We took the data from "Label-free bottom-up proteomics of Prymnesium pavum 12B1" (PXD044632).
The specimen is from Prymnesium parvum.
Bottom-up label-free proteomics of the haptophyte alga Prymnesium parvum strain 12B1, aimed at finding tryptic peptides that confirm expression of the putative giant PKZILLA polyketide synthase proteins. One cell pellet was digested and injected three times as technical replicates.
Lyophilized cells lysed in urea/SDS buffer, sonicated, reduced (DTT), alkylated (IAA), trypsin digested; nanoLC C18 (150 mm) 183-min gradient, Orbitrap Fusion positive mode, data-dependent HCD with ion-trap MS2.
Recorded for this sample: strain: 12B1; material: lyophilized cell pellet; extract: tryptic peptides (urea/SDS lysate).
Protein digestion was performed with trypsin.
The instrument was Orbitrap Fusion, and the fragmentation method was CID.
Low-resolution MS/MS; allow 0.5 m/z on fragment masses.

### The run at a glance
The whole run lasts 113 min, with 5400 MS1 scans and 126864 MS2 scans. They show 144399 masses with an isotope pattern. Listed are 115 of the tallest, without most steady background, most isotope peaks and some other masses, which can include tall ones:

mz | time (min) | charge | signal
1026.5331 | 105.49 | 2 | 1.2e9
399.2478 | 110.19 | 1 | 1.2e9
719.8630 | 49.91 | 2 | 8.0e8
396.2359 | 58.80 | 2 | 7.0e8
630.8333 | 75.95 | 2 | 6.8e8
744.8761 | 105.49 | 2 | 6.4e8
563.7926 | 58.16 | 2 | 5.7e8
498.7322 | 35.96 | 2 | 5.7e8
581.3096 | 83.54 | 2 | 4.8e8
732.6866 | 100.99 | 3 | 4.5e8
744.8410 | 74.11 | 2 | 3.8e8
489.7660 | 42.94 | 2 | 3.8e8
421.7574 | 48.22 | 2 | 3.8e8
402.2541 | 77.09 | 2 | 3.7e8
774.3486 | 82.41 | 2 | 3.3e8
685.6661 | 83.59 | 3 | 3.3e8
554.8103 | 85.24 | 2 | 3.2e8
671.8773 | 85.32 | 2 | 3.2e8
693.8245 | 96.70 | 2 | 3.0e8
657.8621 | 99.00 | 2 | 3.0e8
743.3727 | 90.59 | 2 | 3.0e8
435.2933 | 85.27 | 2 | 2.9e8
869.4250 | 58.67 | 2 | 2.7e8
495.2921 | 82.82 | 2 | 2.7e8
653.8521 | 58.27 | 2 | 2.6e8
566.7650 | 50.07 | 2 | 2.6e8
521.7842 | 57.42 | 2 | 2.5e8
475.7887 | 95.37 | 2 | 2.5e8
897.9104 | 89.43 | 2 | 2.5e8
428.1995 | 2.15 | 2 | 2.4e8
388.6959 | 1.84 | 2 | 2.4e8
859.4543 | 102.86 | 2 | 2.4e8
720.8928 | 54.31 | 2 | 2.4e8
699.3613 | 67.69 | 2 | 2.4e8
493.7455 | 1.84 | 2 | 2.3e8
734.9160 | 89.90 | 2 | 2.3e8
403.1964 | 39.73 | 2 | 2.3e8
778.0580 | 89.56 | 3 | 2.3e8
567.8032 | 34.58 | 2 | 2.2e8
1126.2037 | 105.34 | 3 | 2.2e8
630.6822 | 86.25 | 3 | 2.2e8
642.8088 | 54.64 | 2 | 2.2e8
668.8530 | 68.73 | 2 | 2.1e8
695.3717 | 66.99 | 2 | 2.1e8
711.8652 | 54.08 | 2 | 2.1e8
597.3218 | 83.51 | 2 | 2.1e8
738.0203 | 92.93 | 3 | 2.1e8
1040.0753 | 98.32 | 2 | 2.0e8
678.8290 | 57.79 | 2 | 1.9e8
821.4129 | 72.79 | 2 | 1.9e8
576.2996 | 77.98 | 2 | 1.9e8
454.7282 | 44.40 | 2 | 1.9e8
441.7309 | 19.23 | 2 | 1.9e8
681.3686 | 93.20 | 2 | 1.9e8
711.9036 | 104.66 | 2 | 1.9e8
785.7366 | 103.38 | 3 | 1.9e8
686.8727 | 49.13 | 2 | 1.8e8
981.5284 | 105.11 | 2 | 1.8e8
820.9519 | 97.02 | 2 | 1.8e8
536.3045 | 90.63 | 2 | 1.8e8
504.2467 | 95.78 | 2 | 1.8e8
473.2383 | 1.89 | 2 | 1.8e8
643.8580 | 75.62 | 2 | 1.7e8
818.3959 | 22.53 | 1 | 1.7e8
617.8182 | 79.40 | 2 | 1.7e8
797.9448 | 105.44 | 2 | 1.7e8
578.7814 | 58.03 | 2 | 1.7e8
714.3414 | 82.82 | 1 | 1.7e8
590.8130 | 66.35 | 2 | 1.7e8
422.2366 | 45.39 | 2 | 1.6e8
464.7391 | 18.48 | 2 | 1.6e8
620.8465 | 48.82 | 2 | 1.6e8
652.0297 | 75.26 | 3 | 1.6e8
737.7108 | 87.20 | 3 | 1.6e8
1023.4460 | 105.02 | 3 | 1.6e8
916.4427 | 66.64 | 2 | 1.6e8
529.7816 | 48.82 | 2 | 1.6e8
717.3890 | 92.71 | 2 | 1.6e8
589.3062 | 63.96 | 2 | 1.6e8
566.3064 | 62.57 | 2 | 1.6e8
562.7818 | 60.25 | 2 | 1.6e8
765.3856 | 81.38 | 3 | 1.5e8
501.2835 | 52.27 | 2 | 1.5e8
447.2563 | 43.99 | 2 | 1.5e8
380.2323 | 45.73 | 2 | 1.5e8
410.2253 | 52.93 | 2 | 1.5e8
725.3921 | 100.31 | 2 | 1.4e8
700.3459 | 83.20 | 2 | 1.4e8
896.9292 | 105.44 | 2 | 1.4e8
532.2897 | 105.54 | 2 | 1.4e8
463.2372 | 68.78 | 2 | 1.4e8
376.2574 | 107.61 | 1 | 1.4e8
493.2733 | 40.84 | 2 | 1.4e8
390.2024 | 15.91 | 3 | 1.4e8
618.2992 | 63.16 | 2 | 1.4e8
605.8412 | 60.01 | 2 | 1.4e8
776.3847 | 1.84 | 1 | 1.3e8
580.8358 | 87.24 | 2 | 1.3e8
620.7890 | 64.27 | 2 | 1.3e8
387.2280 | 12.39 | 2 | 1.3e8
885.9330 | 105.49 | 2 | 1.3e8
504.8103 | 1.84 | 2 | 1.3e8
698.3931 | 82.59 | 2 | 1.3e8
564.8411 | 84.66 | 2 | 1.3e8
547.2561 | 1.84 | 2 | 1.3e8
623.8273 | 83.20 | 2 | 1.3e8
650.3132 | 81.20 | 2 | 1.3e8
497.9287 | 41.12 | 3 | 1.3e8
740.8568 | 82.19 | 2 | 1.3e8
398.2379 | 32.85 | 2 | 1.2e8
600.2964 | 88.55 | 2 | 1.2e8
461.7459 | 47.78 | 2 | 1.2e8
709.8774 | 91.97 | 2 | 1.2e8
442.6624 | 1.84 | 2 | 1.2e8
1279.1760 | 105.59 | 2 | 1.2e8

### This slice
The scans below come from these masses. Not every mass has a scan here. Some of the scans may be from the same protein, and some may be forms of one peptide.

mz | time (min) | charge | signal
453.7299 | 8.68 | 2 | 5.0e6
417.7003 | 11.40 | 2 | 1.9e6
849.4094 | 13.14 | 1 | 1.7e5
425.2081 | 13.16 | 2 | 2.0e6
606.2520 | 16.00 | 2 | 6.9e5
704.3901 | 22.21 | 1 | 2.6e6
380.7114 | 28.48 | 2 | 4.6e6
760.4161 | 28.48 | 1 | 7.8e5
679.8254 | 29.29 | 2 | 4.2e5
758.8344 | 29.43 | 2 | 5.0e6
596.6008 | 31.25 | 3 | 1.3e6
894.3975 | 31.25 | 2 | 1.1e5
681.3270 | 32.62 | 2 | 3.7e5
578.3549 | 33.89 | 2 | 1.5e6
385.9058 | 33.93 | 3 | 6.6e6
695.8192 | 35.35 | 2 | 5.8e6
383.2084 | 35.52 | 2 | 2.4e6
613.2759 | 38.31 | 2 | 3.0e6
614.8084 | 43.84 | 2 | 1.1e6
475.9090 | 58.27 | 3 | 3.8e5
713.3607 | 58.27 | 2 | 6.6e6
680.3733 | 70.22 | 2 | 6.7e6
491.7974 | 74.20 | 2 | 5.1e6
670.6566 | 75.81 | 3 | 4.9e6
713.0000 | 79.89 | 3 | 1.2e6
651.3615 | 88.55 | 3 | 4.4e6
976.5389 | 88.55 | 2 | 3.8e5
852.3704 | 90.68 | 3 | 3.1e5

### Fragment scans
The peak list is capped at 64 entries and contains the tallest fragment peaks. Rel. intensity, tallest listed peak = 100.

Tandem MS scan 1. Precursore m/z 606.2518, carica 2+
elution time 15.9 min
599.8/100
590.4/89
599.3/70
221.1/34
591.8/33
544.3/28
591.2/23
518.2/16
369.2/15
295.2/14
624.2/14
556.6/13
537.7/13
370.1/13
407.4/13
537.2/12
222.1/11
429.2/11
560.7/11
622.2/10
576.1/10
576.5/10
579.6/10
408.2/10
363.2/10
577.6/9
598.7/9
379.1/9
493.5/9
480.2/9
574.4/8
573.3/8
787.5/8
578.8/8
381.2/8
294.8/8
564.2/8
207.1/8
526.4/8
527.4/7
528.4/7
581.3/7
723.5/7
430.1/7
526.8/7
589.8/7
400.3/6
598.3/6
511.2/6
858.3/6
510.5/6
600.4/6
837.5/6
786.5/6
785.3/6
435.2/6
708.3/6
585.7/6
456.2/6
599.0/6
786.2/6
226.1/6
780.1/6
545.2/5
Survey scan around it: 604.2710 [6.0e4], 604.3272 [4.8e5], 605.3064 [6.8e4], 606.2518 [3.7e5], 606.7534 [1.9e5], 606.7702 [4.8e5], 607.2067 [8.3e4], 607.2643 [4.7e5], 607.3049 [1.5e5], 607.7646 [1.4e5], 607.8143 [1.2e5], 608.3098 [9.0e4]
Sequence: no confident match

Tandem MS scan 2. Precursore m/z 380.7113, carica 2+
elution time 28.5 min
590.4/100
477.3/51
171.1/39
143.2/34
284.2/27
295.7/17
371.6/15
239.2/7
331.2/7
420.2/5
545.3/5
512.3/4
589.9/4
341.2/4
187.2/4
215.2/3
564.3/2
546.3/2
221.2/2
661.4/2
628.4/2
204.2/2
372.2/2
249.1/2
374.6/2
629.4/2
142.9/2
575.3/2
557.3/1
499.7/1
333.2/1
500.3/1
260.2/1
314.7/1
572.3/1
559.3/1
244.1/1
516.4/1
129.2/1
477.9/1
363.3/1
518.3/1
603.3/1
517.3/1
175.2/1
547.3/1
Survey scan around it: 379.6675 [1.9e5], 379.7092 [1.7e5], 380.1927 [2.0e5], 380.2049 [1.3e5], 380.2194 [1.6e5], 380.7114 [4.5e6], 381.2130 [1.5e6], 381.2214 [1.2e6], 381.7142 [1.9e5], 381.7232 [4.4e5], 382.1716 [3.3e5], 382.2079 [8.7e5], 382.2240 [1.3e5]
Sequence: GILGSEGK
Match confidence: near certain
Other contenders: none in contention
Assignments:
  590.4 y6
  477.3 y5
  171.1 b2
  143.2 a2
  284.2 b3
  295.7 y6++
  371.6 p-H2O++
  239.2 y5++
  420.2 y4
  341.2 b4
  187.2 y2-NH3

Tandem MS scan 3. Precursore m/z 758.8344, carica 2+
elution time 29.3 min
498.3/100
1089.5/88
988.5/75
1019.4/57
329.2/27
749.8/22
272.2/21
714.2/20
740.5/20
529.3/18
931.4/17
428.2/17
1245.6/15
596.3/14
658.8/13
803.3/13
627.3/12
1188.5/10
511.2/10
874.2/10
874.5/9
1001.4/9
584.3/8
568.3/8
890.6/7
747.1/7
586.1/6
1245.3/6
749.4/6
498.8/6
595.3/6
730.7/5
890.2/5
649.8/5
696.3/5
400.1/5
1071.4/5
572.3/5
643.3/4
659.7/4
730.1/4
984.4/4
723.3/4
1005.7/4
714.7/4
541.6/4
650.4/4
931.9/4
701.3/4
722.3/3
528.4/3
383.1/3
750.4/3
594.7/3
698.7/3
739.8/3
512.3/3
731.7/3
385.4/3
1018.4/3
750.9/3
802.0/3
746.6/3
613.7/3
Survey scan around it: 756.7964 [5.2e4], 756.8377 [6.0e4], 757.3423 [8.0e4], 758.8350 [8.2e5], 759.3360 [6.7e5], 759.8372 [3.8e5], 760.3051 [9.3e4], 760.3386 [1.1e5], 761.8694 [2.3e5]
Sequence: AEQVTGGC(+57.02)SEPEPR
Match confidence: near certain
Other contenders: none in contention
Assignments:
  498.3 y4
  1089.5 y10
  988.5 y9
  1019.4 b10
  329.2 b3
  749.8 p-H2O++
  272.2 y2
  714.2 y6
  529.3 b5
  931.4 y8
  428.2 b4
  1245.6 b12
  658.8 y12++
  803.3 b8
  627.3 y5
  1188.5 y11
  511.2 b5-H2O
  874.5 y7
  1001.4 b10-H2O
  568.3 b6-H2O
  696.3 y6-H2O
  1071.4 y10-H2O
  643.3 b7

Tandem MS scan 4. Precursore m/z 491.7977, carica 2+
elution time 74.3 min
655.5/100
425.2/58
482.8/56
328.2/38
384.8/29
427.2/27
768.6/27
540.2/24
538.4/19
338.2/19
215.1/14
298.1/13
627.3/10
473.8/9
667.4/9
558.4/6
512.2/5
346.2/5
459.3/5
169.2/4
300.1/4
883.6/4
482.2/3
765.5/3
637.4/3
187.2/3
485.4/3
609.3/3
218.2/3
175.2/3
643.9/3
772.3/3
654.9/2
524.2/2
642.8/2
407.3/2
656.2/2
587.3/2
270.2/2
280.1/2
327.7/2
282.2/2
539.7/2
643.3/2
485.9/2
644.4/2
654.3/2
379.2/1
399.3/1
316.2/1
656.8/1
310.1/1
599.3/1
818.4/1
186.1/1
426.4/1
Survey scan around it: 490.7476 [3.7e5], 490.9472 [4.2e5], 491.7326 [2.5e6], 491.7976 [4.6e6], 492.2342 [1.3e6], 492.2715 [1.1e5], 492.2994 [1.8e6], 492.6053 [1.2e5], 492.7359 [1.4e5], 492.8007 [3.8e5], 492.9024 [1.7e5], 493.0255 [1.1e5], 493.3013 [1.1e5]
Sequence: VDLPVLQAK
Match confidence: near certain
Other contenders: none in contention
Assignments:
  655.5 y6
  425.2 b4
  482.8 p-H2O++
  328.2 b3
  384.8 y7++
  768.6 y7
  215.1 b2
  558.4 y5
  346.2 y3
  459.3 y4
  300.1 a3
  883.6 y8
  765.5 b7
  637.4 b6
  187.2 a2
  218.2 y2
  524.2 b5
  407.3 b4-H2O
  426.4 b4 M+1

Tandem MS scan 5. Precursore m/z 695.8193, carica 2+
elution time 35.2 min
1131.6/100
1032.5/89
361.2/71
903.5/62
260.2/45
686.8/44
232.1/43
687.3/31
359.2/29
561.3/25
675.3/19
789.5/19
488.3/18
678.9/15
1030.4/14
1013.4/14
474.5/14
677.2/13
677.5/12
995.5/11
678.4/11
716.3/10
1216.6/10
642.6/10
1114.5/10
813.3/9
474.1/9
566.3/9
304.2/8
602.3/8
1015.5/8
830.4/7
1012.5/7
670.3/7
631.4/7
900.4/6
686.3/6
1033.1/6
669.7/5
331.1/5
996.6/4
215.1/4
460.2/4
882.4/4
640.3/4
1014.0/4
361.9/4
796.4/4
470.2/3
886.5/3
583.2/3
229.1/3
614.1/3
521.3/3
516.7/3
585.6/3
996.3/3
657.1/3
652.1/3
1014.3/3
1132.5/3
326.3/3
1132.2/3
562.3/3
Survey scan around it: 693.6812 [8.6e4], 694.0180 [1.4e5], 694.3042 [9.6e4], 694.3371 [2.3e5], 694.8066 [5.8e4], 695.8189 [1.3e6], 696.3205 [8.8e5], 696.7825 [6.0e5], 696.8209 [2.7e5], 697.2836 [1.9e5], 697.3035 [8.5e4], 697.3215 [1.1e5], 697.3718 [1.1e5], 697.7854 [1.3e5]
Sequence: C(+57.02)VVENNNSIGER
Match confidence: near certain
Other contenders: none in contention
Assignments:
  1131.6 y10
  1032.5 y9
  361.2 y3
  903.5 y8
  260.2 b2
  686.8 p-H2O++
  232.1 a2
  359.2 b3
  561.3 y5
  675.3 y6
  789.5 y7
  488.3 b4
  1030.4 b9
  474.5 y4
  716.3 b6
  1216.6 b11
  1114.5 y10-NH3
  813.3 b7-NH3
  566.3 y10++
  304.2 y2
  602.3 b5
  1015.5 y9-NH3
  830.4 b7
  1012.5 b9-H2O
  900.4 b8-NH3
  460.2 a4
  470.2 b4-H2O
  886.5 y8-NH3
  516.7 y9++
  562.3 y5 M+1

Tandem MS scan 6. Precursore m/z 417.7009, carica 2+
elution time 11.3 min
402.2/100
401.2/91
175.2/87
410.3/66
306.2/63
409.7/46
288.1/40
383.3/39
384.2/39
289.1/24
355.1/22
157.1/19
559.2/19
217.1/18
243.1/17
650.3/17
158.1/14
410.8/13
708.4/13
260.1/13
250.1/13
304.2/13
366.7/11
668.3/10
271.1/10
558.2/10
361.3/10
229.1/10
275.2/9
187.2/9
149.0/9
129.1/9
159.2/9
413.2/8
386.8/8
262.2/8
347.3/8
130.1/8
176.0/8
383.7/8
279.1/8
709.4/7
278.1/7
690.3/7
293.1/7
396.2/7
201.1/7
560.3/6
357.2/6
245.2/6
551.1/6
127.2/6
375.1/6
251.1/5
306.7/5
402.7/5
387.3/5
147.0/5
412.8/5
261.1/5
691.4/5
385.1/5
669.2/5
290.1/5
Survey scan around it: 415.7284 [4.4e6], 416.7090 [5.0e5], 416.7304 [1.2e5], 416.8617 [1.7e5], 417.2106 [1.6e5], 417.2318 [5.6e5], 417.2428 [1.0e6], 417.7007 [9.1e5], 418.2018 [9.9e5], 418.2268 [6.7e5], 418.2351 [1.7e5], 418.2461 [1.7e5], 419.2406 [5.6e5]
Sequence: no confident match

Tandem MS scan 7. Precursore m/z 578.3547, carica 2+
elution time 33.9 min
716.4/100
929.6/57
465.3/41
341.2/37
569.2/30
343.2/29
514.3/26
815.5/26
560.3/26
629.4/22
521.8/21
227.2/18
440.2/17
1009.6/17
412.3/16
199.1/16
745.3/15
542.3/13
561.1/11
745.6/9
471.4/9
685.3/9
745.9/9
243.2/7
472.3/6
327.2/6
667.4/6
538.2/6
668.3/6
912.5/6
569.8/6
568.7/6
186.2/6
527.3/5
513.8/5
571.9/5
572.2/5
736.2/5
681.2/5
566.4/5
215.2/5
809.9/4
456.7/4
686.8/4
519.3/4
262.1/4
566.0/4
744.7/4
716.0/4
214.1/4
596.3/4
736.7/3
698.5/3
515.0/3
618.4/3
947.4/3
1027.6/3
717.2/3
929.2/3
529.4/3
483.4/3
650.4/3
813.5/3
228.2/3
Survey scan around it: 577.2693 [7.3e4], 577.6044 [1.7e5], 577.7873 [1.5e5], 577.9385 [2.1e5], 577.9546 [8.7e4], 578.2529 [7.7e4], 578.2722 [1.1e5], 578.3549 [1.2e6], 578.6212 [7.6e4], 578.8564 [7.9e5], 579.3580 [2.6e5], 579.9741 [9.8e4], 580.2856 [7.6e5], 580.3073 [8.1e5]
Sequence: ILNVSSAKPVK
Match confidence: near certain
Other contenders: none in contention
Assignments:
  716.4 y7
  929.6 y9
  465.3 y9++
  341.2 b3
  569.2 p-H2O++
  343.2 y3
  815.5 y8
  629.4 y6
  521.8 y10++
  227.2 b2
  440.2 b4
  1009.6 b10
  412.3 a4
  199.1 a2
  542.3 y5
  471.4 y4
  685.3 b7
  667.4 b7-H2O
  912.5 y9-NH3
  527.3 b5
  596.3 b6-H2O
  698.5 y7-H2O
  813.5 b8

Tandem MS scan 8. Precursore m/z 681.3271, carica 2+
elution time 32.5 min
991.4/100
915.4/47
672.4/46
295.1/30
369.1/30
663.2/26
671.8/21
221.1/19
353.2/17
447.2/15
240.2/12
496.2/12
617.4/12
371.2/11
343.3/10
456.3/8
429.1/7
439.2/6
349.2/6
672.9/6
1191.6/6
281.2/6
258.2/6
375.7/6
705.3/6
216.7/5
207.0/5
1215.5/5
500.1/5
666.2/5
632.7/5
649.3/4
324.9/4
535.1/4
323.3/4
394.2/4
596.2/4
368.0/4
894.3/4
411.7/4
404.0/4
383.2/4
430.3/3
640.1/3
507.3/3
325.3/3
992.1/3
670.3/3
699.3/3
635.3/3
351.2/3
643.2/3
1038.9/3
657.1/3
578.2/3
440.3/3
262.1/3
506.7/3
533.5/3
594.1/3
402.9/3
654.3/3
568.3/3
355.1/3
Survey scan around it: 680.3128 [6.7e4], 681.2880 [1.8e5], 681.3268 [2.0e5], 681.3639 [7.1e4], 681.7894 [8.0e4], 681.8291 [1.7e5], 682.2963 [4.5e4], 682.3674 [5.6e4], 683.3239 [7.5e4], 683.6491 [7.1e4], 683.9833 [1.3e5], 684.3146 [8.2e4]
Sequence: VASLPGENSSSGEK
Match confidence: near certain
Other contenders: none in contention
Assignments:
  991.4 y10
  672.4 p-H2O++
  353.2 b4-H2O
  240.2 b3-H2O
  496.2 y10++
  371.2 b4
  343.3 a4
  1191.6 y12
  1215.5 b13
  894.3 y9
  594.1 y6
  654.3 b7

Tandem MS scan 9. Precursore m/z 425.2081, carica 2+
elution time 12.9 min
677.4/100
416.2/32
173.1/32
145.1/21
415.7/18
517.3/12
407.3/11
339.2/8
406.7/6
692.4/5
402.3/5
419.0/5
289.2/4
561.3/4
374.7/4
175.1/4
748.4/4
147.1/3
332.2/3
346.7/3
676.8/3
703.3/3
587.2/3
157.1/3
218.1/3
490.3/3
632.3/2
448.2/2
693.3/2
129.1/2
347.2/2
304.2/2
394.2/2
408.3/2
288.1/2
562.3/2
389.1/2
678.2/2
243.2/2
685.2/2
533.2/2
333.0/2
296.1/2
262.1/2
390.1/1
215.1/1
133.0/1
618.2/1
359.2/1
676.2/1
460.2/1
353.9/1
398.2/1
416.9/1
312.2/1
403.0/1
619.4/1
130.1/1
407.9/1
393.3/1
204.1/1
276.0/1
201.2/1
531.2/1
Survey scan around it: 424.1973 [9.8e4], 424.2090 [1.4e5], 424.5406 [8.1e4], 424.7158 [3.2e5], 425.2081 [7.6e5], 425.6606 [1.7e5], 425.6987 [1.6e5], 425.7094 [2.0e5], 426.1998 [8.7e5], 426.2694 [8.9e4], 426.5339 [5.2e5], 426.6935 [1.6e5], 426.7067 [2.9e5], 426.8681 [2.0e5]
Sequence: TAC(+57.02)DIAAK
Match confidence: near certain
Other contenders: none in contention
Assignments:
  677.4 y6
  416.2 p-H2O++
  173.1 b2
  145.1 a2
  517.3 y5
  339.2 y6++
  402.3 y4
  289.2 y3
  561.3 b5
  374.7 y7++
  748.4 y7
  147.1 y1
  703.3 b7
  218.1 y2
  632.3 b6
  448.2 b4
  129.1 y1-H2O
  562.3 b5 M+1
  678.2 y6 M+1

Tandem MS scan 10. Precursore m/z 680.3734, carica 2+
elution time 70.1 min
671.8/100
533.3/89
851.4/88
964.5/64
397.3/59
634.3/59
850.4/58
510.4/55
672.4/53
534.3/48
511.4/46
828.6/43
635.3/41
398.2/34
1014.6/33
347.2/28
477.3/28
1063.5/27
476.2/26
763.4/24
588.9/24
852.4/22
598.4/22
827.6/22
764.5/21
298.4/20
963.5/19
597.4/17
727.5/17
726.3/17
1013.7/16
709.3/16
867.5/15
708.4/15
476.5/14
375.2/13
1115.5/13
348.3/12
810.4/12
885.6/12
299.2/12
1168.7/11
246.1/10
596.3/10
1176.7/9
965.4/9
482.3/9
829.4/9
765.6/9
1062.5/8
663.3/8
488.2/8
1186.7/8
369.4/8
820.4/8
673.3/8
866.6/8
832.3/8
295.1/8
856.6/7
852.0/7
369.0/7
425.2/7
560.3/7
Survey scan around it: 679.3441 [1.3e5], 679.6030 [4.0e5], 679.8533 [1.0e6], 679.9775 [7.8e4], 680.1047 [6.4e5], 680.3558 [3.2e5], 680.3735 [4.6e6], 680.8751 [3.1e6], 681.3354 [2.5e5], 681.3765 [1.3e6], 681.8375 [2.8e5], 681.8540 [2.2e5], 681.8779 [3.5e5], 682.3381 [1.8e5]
Sequence: AIIVLSETGETAR
Match confidence: near certain
Other contenders: none in contention
Assignments:
  533.3 y5
  397.3 b4
  634.3 y6
  850.4 y8
  510.4 b5
  672.4 p-NH3++
  347.2 y3
  476.2 y4
  763.4 y7
  827.6 b8
  298.4 b3
  963.5 y9
  597.4 b6
  726.3 b7
  1013.7 b10
  708.4 b7-H2O
  246.1 y2
  482.3 y9++ or a5
  1062.5 y10
  369.4 a4
  866.6 b9-H2O
  832.3 y8-H2O
  856.6 a9

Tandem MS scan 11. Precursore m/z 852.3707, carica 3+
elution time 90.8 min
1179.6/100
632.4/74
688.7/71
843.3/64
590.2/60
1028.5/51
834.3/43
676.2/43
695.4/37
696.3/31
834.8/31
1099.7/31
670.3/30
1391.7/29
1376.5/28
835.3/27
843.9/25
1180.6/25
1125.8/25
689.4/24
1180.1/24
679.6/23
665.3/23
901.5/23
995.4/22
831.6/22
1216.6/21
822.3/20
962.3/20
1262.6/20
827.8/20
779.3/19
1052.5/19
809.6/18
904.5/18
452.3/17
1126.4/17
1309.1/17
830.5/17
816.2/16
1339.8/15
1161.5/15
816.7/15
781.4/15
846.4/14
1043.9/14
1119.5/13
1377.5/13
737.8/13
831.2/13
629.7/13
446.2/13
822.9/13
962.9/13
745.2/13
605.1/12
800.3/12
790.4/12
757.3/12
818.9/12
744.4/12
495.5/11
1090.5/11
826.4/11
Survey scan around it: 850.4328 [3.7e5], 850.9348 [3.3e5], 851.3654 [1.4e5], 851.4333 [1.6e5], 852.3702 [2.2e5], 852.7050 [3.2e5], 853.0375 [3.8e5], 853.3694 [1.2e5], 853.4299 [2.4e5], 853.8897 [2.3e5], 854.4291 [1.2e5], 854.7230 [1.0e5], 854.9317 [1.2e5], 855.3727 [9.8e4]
Sequence: GGDM(+15.99)VRPGDWEC(+57.02)PSC(+57.02)GLNVFASK
Match confidence: near certain
Other contenders: none in contention
Assignments:
  1179.6 y11
  632.4 b6
  688.7 b12++
  590.2 y11++
  670.3 y12++
  1376.5 b12
  1125.8 b20++
  665.3 y6
  901.5 b9
  995.4 y9
  1216.6 b11
  962.3 y17++
  827.8 y14++
  1052.5 b19++
  452.3 y4
  1161.5 b21++ or y11-H2O
  846.4 p-H2O+++
  1377.5 b12 M+1
  737.8 b13++

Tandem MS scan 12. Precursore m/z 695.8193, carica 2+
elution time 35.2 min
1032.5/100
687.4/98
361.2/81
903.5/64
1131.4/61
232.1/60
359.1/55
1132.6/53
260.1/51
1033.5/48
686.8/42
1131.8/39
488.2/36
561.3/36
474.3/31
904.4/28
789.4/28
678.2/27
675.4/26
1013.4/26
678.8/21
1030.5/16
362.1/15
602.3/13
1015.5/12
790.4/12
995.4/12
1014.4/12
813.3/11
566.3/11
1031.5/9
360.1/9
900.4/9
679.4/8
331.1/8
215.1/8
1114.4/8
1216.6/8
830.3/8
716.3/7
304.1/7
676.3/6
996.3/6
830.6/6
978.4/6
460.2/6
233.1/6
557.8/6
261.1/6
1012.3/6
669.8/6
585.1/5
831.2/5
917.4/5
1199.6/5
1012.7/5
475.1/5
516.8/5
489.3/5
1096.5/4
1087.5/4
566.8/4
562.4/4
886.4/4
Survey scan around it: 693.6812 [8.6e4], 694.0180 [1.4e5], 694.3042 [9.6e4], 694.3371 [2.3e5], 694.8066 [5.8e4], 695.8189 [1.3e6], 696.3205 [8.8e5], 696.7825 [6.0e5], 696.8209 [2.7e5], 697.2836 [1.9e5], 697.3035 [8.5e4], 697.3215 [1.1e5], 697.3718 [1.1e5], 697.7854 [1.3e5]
The same precursor as scan 5 and at about the same time. Recurring here: scan 5's y5, y6, y7, y8, y9, y9++, y10 and y10++.
Sequence: C(+57.02)VVENNNSIGER
Match confidence: near certain
Other contenders: none in contention
Assignments:
  1032.5 y9
  361.2 y3
  903.5 y8
  1131.4 y10
  232.1 a2
  359.1 b3
  260.1 b2
  1033.5 y9 M+1
  686.8 p-H2O++
  488.2 b4
  561.3 y5
  474.3 y4
  904.4 y8 M+1
  789.4 y7
  675.4 y6
  1013.4 b9-NH3
  1030.5 b9
  362.1 y3 M+1
  602.3 b5
  1015.5 y9-NH3
  790.4 y7 M+1
  1014.4 b9-NH3 M+1
  813.3 b7-NH3
  566.3 y10++
  1031.5 b9 M+1
  360.1 b3 M+1
  900.4 b8-NH3
  331.1 a3
  1114.4 y10-NH3
  1216.6 b11
  830.3 b7
  716.3 b6
  304.1 y2
  676.3 y6 M+1
  460.2 a4
  917.4 b8
  1199.6 b11-NH3
  475.1 y4 M+1
  516.8 y9++
  489.3 b4 M+1
  1087.5 b10
  562.4 y5 M+1
  886.4 y8-NH3

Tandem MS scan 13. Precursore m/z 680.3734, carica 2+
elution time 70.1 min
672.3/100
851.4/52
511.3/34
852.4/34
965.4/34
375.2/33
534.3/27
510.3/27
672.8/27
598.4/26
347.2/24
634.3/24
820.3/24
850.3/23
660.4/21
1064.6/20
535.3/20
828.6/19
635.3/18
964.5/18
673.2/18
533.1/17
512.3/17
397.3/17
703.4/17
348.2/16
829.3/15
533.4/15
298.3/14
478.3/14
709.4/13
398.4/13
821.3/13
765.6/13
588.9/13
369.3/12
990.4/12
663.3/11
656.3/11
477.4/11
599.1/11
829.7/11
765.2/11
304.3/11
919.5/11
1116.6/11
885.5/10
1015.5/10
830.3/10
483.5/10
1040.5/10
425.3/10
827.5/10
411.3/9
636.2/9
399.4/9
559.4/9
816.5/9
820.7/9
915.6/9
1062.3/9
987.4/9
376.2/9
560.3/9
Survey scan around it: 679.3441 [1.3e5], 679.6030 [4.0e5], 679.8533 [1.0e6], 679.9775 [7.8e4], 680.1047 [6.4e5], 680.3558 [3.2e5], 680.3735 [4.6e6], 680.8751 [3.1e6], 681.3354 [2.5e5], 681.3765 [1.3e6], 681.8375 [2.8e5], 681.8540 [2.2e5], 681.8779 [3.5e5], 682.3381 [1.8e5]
Same precursor as scan 10 and at about the same time. Recurring here: that scan's b3, b4, b5, b8, y3, y5, y6 and y8.
Sequence: AIIVLSETGETAR
Match confidence: near certain
Other contenders: none in contention
Assignments:
  672.3 p-NH3++
  510.3 b5
  347.2 y3
  634.3 y6
  850.3 y8
  533.1 y5
  397.3 b4
  298.3 b3
  369.3 a4
  827.5 b8

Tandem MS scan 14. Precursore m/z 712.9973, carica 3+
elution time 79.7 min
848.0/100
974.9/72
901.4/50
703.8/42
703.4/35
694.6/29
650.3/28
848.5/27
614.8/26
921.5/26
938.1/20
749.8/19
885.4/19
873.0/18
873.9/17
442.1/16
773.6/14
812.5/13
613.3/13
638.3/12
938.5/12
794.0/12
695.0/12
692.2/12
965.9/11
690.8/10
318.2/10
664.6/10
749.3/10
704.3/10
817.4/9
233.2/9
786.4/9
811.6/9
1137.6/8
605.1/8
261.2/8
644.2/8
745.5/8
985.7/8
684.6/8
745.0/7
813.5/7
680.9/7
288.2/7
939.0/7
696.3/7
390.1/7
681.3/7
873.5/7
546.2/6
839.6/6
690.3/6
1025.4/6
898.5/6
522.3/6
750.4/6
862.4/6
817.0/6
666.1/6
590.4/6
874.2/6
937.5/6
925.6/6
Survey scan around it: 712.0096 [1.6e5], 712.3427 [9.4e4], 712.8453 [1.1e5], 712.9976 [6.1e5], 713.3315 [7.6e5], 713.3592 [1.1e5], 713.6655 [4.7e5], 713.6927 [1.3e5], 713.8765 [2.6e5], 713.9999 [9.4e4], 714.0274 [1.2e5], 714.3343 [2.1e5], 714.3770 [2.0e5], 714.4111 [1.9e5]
Sequence: unassigned

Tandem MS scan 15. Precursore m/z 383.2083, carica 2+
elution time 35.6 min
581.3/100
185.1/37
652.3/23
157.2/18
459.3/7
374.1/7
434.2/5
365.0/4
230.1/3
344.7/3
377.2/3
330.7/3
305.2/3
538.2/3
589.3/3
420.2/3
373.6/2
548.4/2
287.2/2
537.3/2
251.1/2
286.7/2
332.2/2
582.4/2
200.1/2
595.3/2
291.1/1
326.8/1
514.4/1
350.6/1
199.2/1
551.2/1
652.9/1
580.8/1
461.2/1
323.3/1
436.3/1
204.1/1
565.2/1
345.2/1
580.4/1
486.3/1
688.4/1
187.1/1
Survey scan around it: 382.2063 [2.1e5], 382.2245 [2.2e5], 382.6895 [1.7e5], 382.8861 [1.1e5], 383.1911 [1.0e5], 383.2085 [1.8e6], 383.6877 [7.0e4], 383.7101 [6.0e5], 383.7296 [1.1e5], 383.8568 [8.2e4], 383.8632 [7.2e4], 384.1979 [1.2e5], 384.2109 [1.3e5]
Sequence: IAFETGK
Match confidence: near certain
Other contenders: none in contention
Assignments:
  581.3 y5
  185.1 b2
  652.3 y6
  157.2 a2
  374.1 p-H2O++
  434.2 y4
  305.2 y3
  287.2 y3-H2O
  582.4 y5 M+1

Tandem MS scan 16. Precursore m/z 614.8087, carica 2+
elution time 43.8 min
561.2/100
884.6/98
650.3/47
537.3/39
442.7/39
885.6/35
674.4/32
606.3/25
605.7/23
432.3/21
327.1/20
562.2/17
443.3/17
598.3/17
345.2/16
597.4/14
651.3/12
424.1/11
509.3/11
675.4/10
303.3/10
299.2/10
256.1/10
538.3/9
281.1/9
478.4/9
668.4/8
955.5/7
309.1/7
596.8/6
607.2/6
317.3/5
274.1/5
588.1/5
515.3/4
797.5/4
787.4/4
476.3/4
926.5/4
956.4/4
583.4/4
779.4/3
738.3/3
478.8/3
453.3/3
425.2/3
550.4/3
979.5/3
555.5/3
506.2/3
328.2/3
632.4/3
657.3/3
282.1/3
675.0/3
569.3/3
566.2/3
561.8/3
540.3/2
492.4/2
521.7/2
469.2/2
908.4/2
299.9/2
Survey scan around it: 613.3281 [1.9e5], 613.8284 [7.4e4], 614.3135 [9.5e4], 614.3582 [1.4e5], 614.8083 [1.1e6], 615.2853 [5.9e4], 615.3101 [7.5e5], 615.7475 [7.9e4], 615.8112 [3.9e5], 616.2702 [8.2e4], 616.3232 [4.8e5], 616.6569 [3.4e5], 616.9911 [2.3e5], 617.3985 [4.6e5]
Sequence: EGSAPLIEEQR
Match confidence: near certain
Other contenders: none in contention
Assignments:
  561.2 y4
  884.6 y7
  650.3 b7-H2O
  537.3 b6-H2O
  442.7 y7++
  885.6 y7 M+1
  674.4 y5
  605.7 p-H2O++
  432.3 y3
  327.1 b4-H2O
  345.2 b4
  651.3 b7-H2O M+1
  303.3 y2
  256.1 b3-H2O
  538.3 b6-H2O M+1
  478.4 y8++
  668.4 b7
  955.5 y8
  317.3 a4
  274.1 b3
  797.5 b8
  787.4 y6
  926.5 b9
  956.4 y8 M+1
  779.4 b8-H2O
  550.4 y10++
  657.3 y5-NH3
  908.4 b9-H2O

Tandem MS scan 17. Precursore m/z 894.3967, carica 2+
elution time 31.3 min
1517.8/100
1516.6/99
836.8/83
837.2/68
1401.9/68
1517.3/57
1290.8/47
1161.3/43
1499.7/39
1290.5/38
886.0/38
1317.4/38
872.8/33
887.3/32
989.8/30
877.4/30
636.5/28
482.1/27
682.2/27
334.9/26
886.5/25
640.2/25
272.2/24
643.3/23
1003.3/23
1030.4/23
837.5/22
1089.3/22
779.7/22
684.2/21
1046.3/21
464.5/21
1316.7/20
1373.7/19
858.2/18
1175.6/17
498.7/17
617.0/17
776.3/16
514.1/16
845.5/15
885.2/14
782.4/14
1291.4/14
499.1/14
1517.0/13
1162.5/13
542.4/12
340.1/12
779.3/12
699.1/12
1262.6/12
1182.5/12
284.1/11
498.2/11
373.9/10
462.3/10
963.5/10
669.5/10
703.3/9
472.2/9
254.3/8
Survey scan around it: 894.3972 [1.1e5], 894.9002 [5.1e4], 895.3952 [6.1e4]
Compared with scan 3, the neutral mass is about 271.12 Da heavier. Recurring here: scan 3's y4 and y10. Shifted by that mass: scan 3's b10 to 1290.5 (b12 here).
Sequence: DRAEQVTGGC(+57.02)SEPEPR
Match confidence: very likely
Other contenders: none in contention
Assignments:
  1516.6 y14
  836.8 y15++
  1161.3 b11
  1290.5 b12
  682.2 b6-NH3
  272.2 y2 or b2
  1089.3 y10
  885.2 p-H2O++
  782.4 b7-H2O
  1162.5 b11 M+1
  1262.6 a12
  498.2 y4
  472.2 b4

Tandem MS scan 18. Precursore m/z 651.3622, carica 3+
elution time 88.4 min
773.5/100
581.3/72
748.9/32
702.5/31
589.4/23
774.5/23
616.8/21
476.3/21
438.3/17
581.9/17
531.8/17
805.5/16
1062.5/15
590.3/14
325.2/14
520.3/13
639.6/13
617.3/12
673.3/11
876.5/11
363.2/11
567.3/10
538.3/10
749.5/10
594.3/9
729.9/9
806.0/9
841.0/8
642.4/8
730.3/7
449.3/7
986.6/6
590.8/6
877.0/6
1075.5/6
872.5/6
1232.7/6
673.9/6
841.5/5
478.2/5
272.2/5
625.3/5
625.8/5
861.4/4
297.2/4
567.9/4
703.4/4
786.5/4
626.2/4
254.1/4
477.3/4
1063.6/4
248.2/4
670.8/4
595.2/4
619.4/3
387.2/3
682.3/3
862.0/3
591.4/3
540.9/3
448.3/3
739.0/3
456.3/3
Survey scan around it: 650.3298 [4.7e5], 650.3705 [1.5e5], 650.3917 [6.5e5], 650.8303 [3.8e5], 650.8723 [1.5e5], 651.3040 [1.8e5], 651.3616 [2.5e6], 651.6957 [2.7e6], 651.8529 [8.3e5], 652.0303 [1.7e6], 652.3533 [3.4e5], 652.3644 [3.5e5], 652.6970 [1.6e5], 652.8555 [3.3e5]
Sequence: EAAALRPEQNVAILLDTK
Match confidence: near certain
Other contenders: none in contention
Assignments:
  773.5 y7
  581.3 b11-H2O++
  748.9 y13++
  702.5 y6
  589.4 y5
  774.5 y7 M+1
  616.8 b12-H2O++
  476.3 y4
  438.3 b5-H2O
  805.5 y14++
  1062.5 b10-H2O
  325.2 b4-H2O
  673.3 b13-H2O++
  876.5 y16++
  363.2 y3
  594.3 b6-H2O
  729.9 b14-H2O++
  841.0 y15++
  986.6 y9
  872.5 y8
  1232.7 b12-H2O
  272.2 b3
  625.8 b12++
  703.4 y6 M+1
  786.5 b15-H2O++
  254.1 b3-H2O
  477.3 y4 M+1
  1063.6 b10-H2O M+1
  248.2 y2
  670.8 y12++
  387.2 y7++
  682.3 b13++
  540.9 b10++
  739.0 b14++
  456.3 b5

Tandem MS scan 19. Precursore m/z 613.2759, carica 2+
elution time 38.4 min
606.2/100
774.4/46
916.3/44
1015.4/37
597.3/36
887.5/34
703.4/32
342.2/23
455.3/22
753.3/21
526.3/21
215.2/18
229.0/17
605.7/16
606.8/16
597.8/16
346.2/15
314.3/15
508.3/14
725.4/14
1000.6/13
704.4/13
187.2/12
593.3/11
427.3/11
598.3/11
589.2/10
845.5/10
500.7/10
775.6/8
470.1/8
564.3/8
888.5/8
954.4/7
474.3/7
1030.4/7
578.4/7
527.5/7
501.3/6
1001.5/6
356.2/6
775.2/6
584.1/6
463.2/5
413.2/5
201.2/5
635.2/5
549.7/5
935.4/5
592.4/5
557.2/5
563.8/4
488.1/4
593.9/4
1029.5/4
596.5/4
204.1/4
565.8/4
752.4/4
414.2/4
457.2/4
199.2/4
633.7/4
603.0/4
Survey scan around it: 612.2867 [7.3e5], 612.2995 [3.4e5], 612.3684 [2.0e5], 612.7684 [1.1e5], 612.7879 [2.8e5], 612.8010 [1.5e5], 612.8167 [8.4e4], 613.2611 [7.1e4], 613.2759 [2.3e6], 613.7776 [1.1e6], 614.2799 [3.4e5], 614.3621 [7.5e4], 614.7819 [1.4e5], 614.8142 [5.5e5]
Sequence: unassigned

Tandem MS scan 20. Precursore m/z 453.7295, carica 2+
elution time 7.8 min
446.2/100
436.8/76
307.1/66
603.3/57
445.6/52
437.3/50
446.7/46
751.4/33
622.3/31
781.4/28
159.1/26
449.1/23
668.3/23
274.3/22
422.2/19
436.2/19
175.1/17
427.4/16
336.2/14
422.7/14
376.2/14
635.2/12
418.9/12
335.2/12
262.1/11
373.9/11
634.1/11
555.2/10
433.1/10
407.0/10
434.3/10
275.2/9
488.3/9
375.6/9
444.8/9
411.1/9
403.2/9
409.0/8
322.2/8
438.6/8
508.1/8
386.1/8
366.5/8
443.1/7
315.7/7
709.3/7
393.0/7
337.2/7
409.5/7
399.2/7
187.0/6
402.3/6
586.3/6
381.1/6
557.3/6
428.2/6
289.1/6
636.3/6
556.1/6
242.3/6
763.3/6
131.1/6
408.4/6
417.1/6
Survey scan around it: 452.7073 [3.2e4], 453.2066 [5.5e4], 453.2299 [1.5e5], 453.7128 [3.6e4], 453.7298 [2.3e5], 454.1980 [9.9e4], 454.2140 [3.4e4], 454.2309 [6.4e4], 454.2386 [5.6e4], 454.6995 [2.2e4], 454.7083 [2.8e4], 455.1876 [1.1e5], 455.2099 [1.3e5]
Sequence: not identified

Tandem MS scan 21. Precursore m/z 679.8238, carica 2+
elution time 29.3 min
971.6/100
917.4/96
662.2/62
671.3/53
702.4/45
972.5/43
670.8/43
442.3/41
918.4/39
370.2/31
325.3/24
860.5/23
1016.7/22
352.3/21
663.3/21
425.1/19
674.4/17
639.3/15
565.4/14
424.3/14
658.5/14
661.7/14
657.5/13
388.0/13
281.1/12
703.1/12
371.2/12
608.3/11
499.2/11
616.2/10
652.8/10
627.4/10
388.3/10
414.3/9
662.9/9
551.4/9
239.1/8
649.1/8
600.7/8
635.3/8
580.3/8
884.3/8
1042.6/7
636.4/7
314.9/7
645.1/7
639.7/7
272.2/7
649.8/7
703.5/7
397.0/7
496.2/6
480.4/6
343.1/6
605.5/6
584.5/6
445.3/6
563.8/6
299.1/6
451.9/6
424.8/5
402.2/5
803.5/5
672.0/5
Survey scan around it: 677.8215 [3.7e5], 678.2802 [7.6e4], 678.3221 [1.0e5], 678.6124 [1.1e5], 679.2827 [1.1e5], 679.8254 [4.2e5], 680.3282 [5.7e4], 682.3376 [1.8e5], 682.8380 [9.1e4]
Sequence: EAAAVGGTPC(+57.02)AGAAR
Match confidence: near certain
Other contenders: none in contention
Assignments:
  917.4 y10
  671.3 p-H2O++
  702.4 y7
  442.3 b5
  918.4 y10 M+1
  325.3 b4-H2O
  860.5 y9
  1016.7 y11
  639.3 b8-H2O
  424.3 b5-H2O
  657.5 b8
  499.2 b6
  414.3 a5
  1042.6 b12
  272.2 b3
  343.1 b4
  445.3 y5
  402.2 y8++
  803.5 y8

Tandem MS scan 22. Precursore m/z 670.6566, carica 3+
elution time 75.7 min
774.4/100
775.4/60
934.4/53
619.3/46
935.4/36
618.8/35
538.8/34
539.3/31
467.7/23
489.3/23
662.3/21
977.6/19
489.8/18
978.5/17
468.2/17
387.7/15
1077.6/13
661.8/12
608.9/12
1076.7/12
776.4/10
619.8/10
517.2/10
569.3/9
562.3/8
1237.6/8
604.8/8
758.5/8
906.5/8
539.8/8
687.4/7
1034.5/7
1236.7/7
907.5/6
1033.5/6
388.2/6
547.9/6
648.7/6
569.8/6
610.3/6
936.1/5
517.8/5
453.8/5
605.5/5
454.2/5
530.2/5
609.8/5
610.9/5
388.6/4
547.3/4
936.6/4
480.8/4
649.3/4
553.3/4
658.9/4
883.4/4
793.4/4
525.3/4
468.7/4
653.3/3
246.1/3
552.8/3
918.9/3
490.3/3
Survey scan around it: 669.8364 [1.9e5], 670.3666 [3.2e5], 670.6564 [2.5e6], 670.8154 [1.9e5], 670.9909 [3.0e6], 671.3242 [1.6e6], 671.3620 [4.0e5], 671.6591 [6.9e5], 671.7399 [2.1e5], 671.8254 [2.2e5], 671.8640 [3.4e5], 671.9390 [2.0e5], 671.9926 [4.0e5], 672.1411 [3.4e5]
Sequence: FHPNSPILAVC(+57.02)PDGC(+57.02)VAR
Match confidence: very likely
Other contenders: none in contention
Assignments:
  774.4 y7
  775.4 y7 M+1
  934.4 y8
  935.4 y8 M+1
  618.8 b11++
  538.8 b10++
  467.7 y8++
  489.3 b9++
  662.3 b6-H2O
  977.6 b9
  387.7 y7++
  1076.7 b10
  517.2 y9++
  562.3 y5
  906.5 b8
  1236.7 b11
  1033.5 y9
  453.8 b8++
  793.4 b7
  246.1 y2
  552.8 y10++

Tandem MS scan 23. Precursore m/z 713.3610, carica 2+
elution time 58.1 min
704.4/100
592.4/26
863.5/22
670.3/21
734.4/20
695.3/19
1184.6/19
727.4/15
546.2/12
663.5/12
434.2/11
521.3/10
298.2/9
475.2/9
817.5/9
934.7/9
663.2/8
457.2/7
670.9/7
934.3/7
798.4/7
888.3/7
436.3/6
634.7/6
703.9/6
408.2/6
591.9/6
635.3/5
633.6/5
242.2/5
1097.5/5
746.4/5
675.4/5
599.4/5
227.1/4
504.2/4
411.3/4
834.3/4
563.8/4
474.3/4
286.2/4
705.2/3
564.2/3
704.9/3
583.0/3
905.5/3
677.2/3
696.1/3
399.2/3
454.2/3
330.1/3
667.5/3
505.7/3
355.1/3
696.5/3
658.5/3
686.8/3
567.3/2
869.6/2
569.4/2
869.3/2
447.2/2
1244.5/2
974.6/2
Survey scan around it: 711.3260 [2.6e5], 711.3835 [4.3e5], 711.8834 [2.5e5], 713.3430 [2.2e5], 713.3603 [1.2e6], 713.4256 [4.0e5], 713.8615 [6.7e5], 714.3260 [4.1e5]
Sequence: QLSYAEAAASSTVK
Match confidence: near certain
Other contenders: none in contention
Assignments:
  704.4 p-H2O++
  592.4 y6
  863.5 y9
  734.4 y8
  1184.6 y12
  546.2 b5-NH3
  663.5 y7
  434.2 y4
  521.3 y5
  475.2 b4-NH3
  817.5 b8-NH3
  934.7 y10
  888.3 b9-NH3
  242.2 b2
  1097.5 y11
  746.4 b7-NH3
  675.4 b6-NH3
  504.2 y5-NH3
  474.3 b4-H2O
  905.5 b9
  330.1 y3-NH3
  974.6 b10-H2O

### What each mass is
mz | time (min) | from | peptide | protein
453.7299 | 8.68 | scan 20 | unassigned | -
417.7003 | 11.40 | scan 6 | unassigned | -
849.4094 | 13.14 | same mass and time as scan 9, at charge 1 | TAC(+57.02)DIAAK | Pyruvate kinase (A0AB34K904)
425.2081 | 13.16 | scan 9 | TAC(+57.02)DIAAK | Pyruvate kinase (A0AB34K904)
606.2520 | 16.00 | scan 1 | unassigned | -
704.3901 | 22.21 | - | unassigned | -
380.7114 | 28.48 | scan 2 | GILGSEGK | Pyruvate kinase (A0AB34K904)
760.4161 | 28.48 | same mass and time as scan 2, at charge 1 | GILGSEGK | Pyruvate kinase (A0AB34K904)
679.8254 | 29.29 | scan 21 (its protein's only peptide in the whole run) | EAAAVGGTPC(+57.02)AGAAR | Prolyl 4-hydroxylase alpha subunit Fe(2+) 2OG dioxygenase domain-containing protein (A0AB34J052) (rests on one peptide)
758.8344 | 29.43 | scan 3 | AEQVTGGC(+57.02)SEPEPR | CSD domain-containing protein (A0AB34ITB0)
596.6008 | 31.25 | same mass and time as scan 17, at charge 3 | DRAEQVTGGC(+57.02)SEPEPR | CSD domain-containing protein (A0AB34ITB0)
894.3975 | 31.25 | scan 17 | DRAEQVTGGC(+57.02)SEPEPR | CSD domain-containing protein (A0AB34ITB0)
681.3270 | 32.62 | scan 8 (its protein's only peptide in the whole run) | VASLPGENSSSGEK | Uncharacterized protein (A0AB34JYD0) (rests on one peptide)
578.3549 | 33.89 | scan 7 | ILNVSSAKPVK | Pyruvate kinase (A0AB34K904)
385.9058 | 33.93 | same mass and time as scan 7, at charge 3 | ILNVSSAKPVK | Pyruvate kinase (A0AB34K904)
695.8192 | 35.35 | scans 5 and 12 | C(+57.02)VVENNNSIGER | Pyruvate kinase (A0AB34K904)
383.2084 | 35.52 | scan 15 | IAFETGK | Pyruvate kinase (A0AB34K904)
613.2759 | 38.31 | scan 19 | unassigned | -
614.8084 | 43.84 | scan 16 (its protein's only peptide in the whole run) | EGSAPLIEEQR | EamA domain-containing protein (A0AB34IY22) (rests on one peptide)
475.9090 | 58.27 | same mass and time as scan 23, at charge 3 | QLSYAEAAASSTVK | Pyruvate kinase (A0AB34K904)
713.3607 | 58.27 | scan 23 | QLSYAEAAASSTVK | Pyruvate kinase (A0AB34K904)
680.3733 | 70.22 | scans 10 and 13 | AIIVLSETGETAR | Pyruvate kinase (A0AB34K904)
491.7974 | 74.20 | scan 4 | VDLPVLQAK | Pyruvate kinase (A0AB34K904)
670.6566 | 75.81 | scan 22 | FHPNSPILAVC(+57.02)PDGC(+57.02)VAR | Pyruvate kinase (A0AB34K904)
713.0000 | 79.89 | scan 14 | unassigned | -
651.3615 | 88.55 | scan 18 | EAAALRPEQNVAILLDTK | Pyruvate kinase (A0AB34K904)
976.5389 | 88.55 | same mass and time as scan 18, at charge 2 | EAAALRPEQNVAILLDTK | Pyruvate kinase (A0AB34K904)
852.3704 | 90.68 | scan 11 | GGDM(+15.99)VRPGDWEC(+57.02)PSC(+57.02)GLNVFASK | CSD domain-containing protein (A0AB34ITB0)

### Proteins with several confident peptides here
- Scans 2, 4, 5, 7, 9, 10, 12, 13, 15, 18, 22 and 23: 10 peptides of Pyruvate kinase (AB1Y20_000413, A0AB34K904). These scans cover residues 83-100, 178-189, 199-207, 240-247, 397-431, 436-453, 479-485 and 515-525 of its 530 residues.
- Scans 3, 11 and 17: 3 peptides of CSD domain-containing protein (AB1Y20_008758, A0AB34ITB0). These scans cover residues 138-153 and 210-232 of its 262 residues.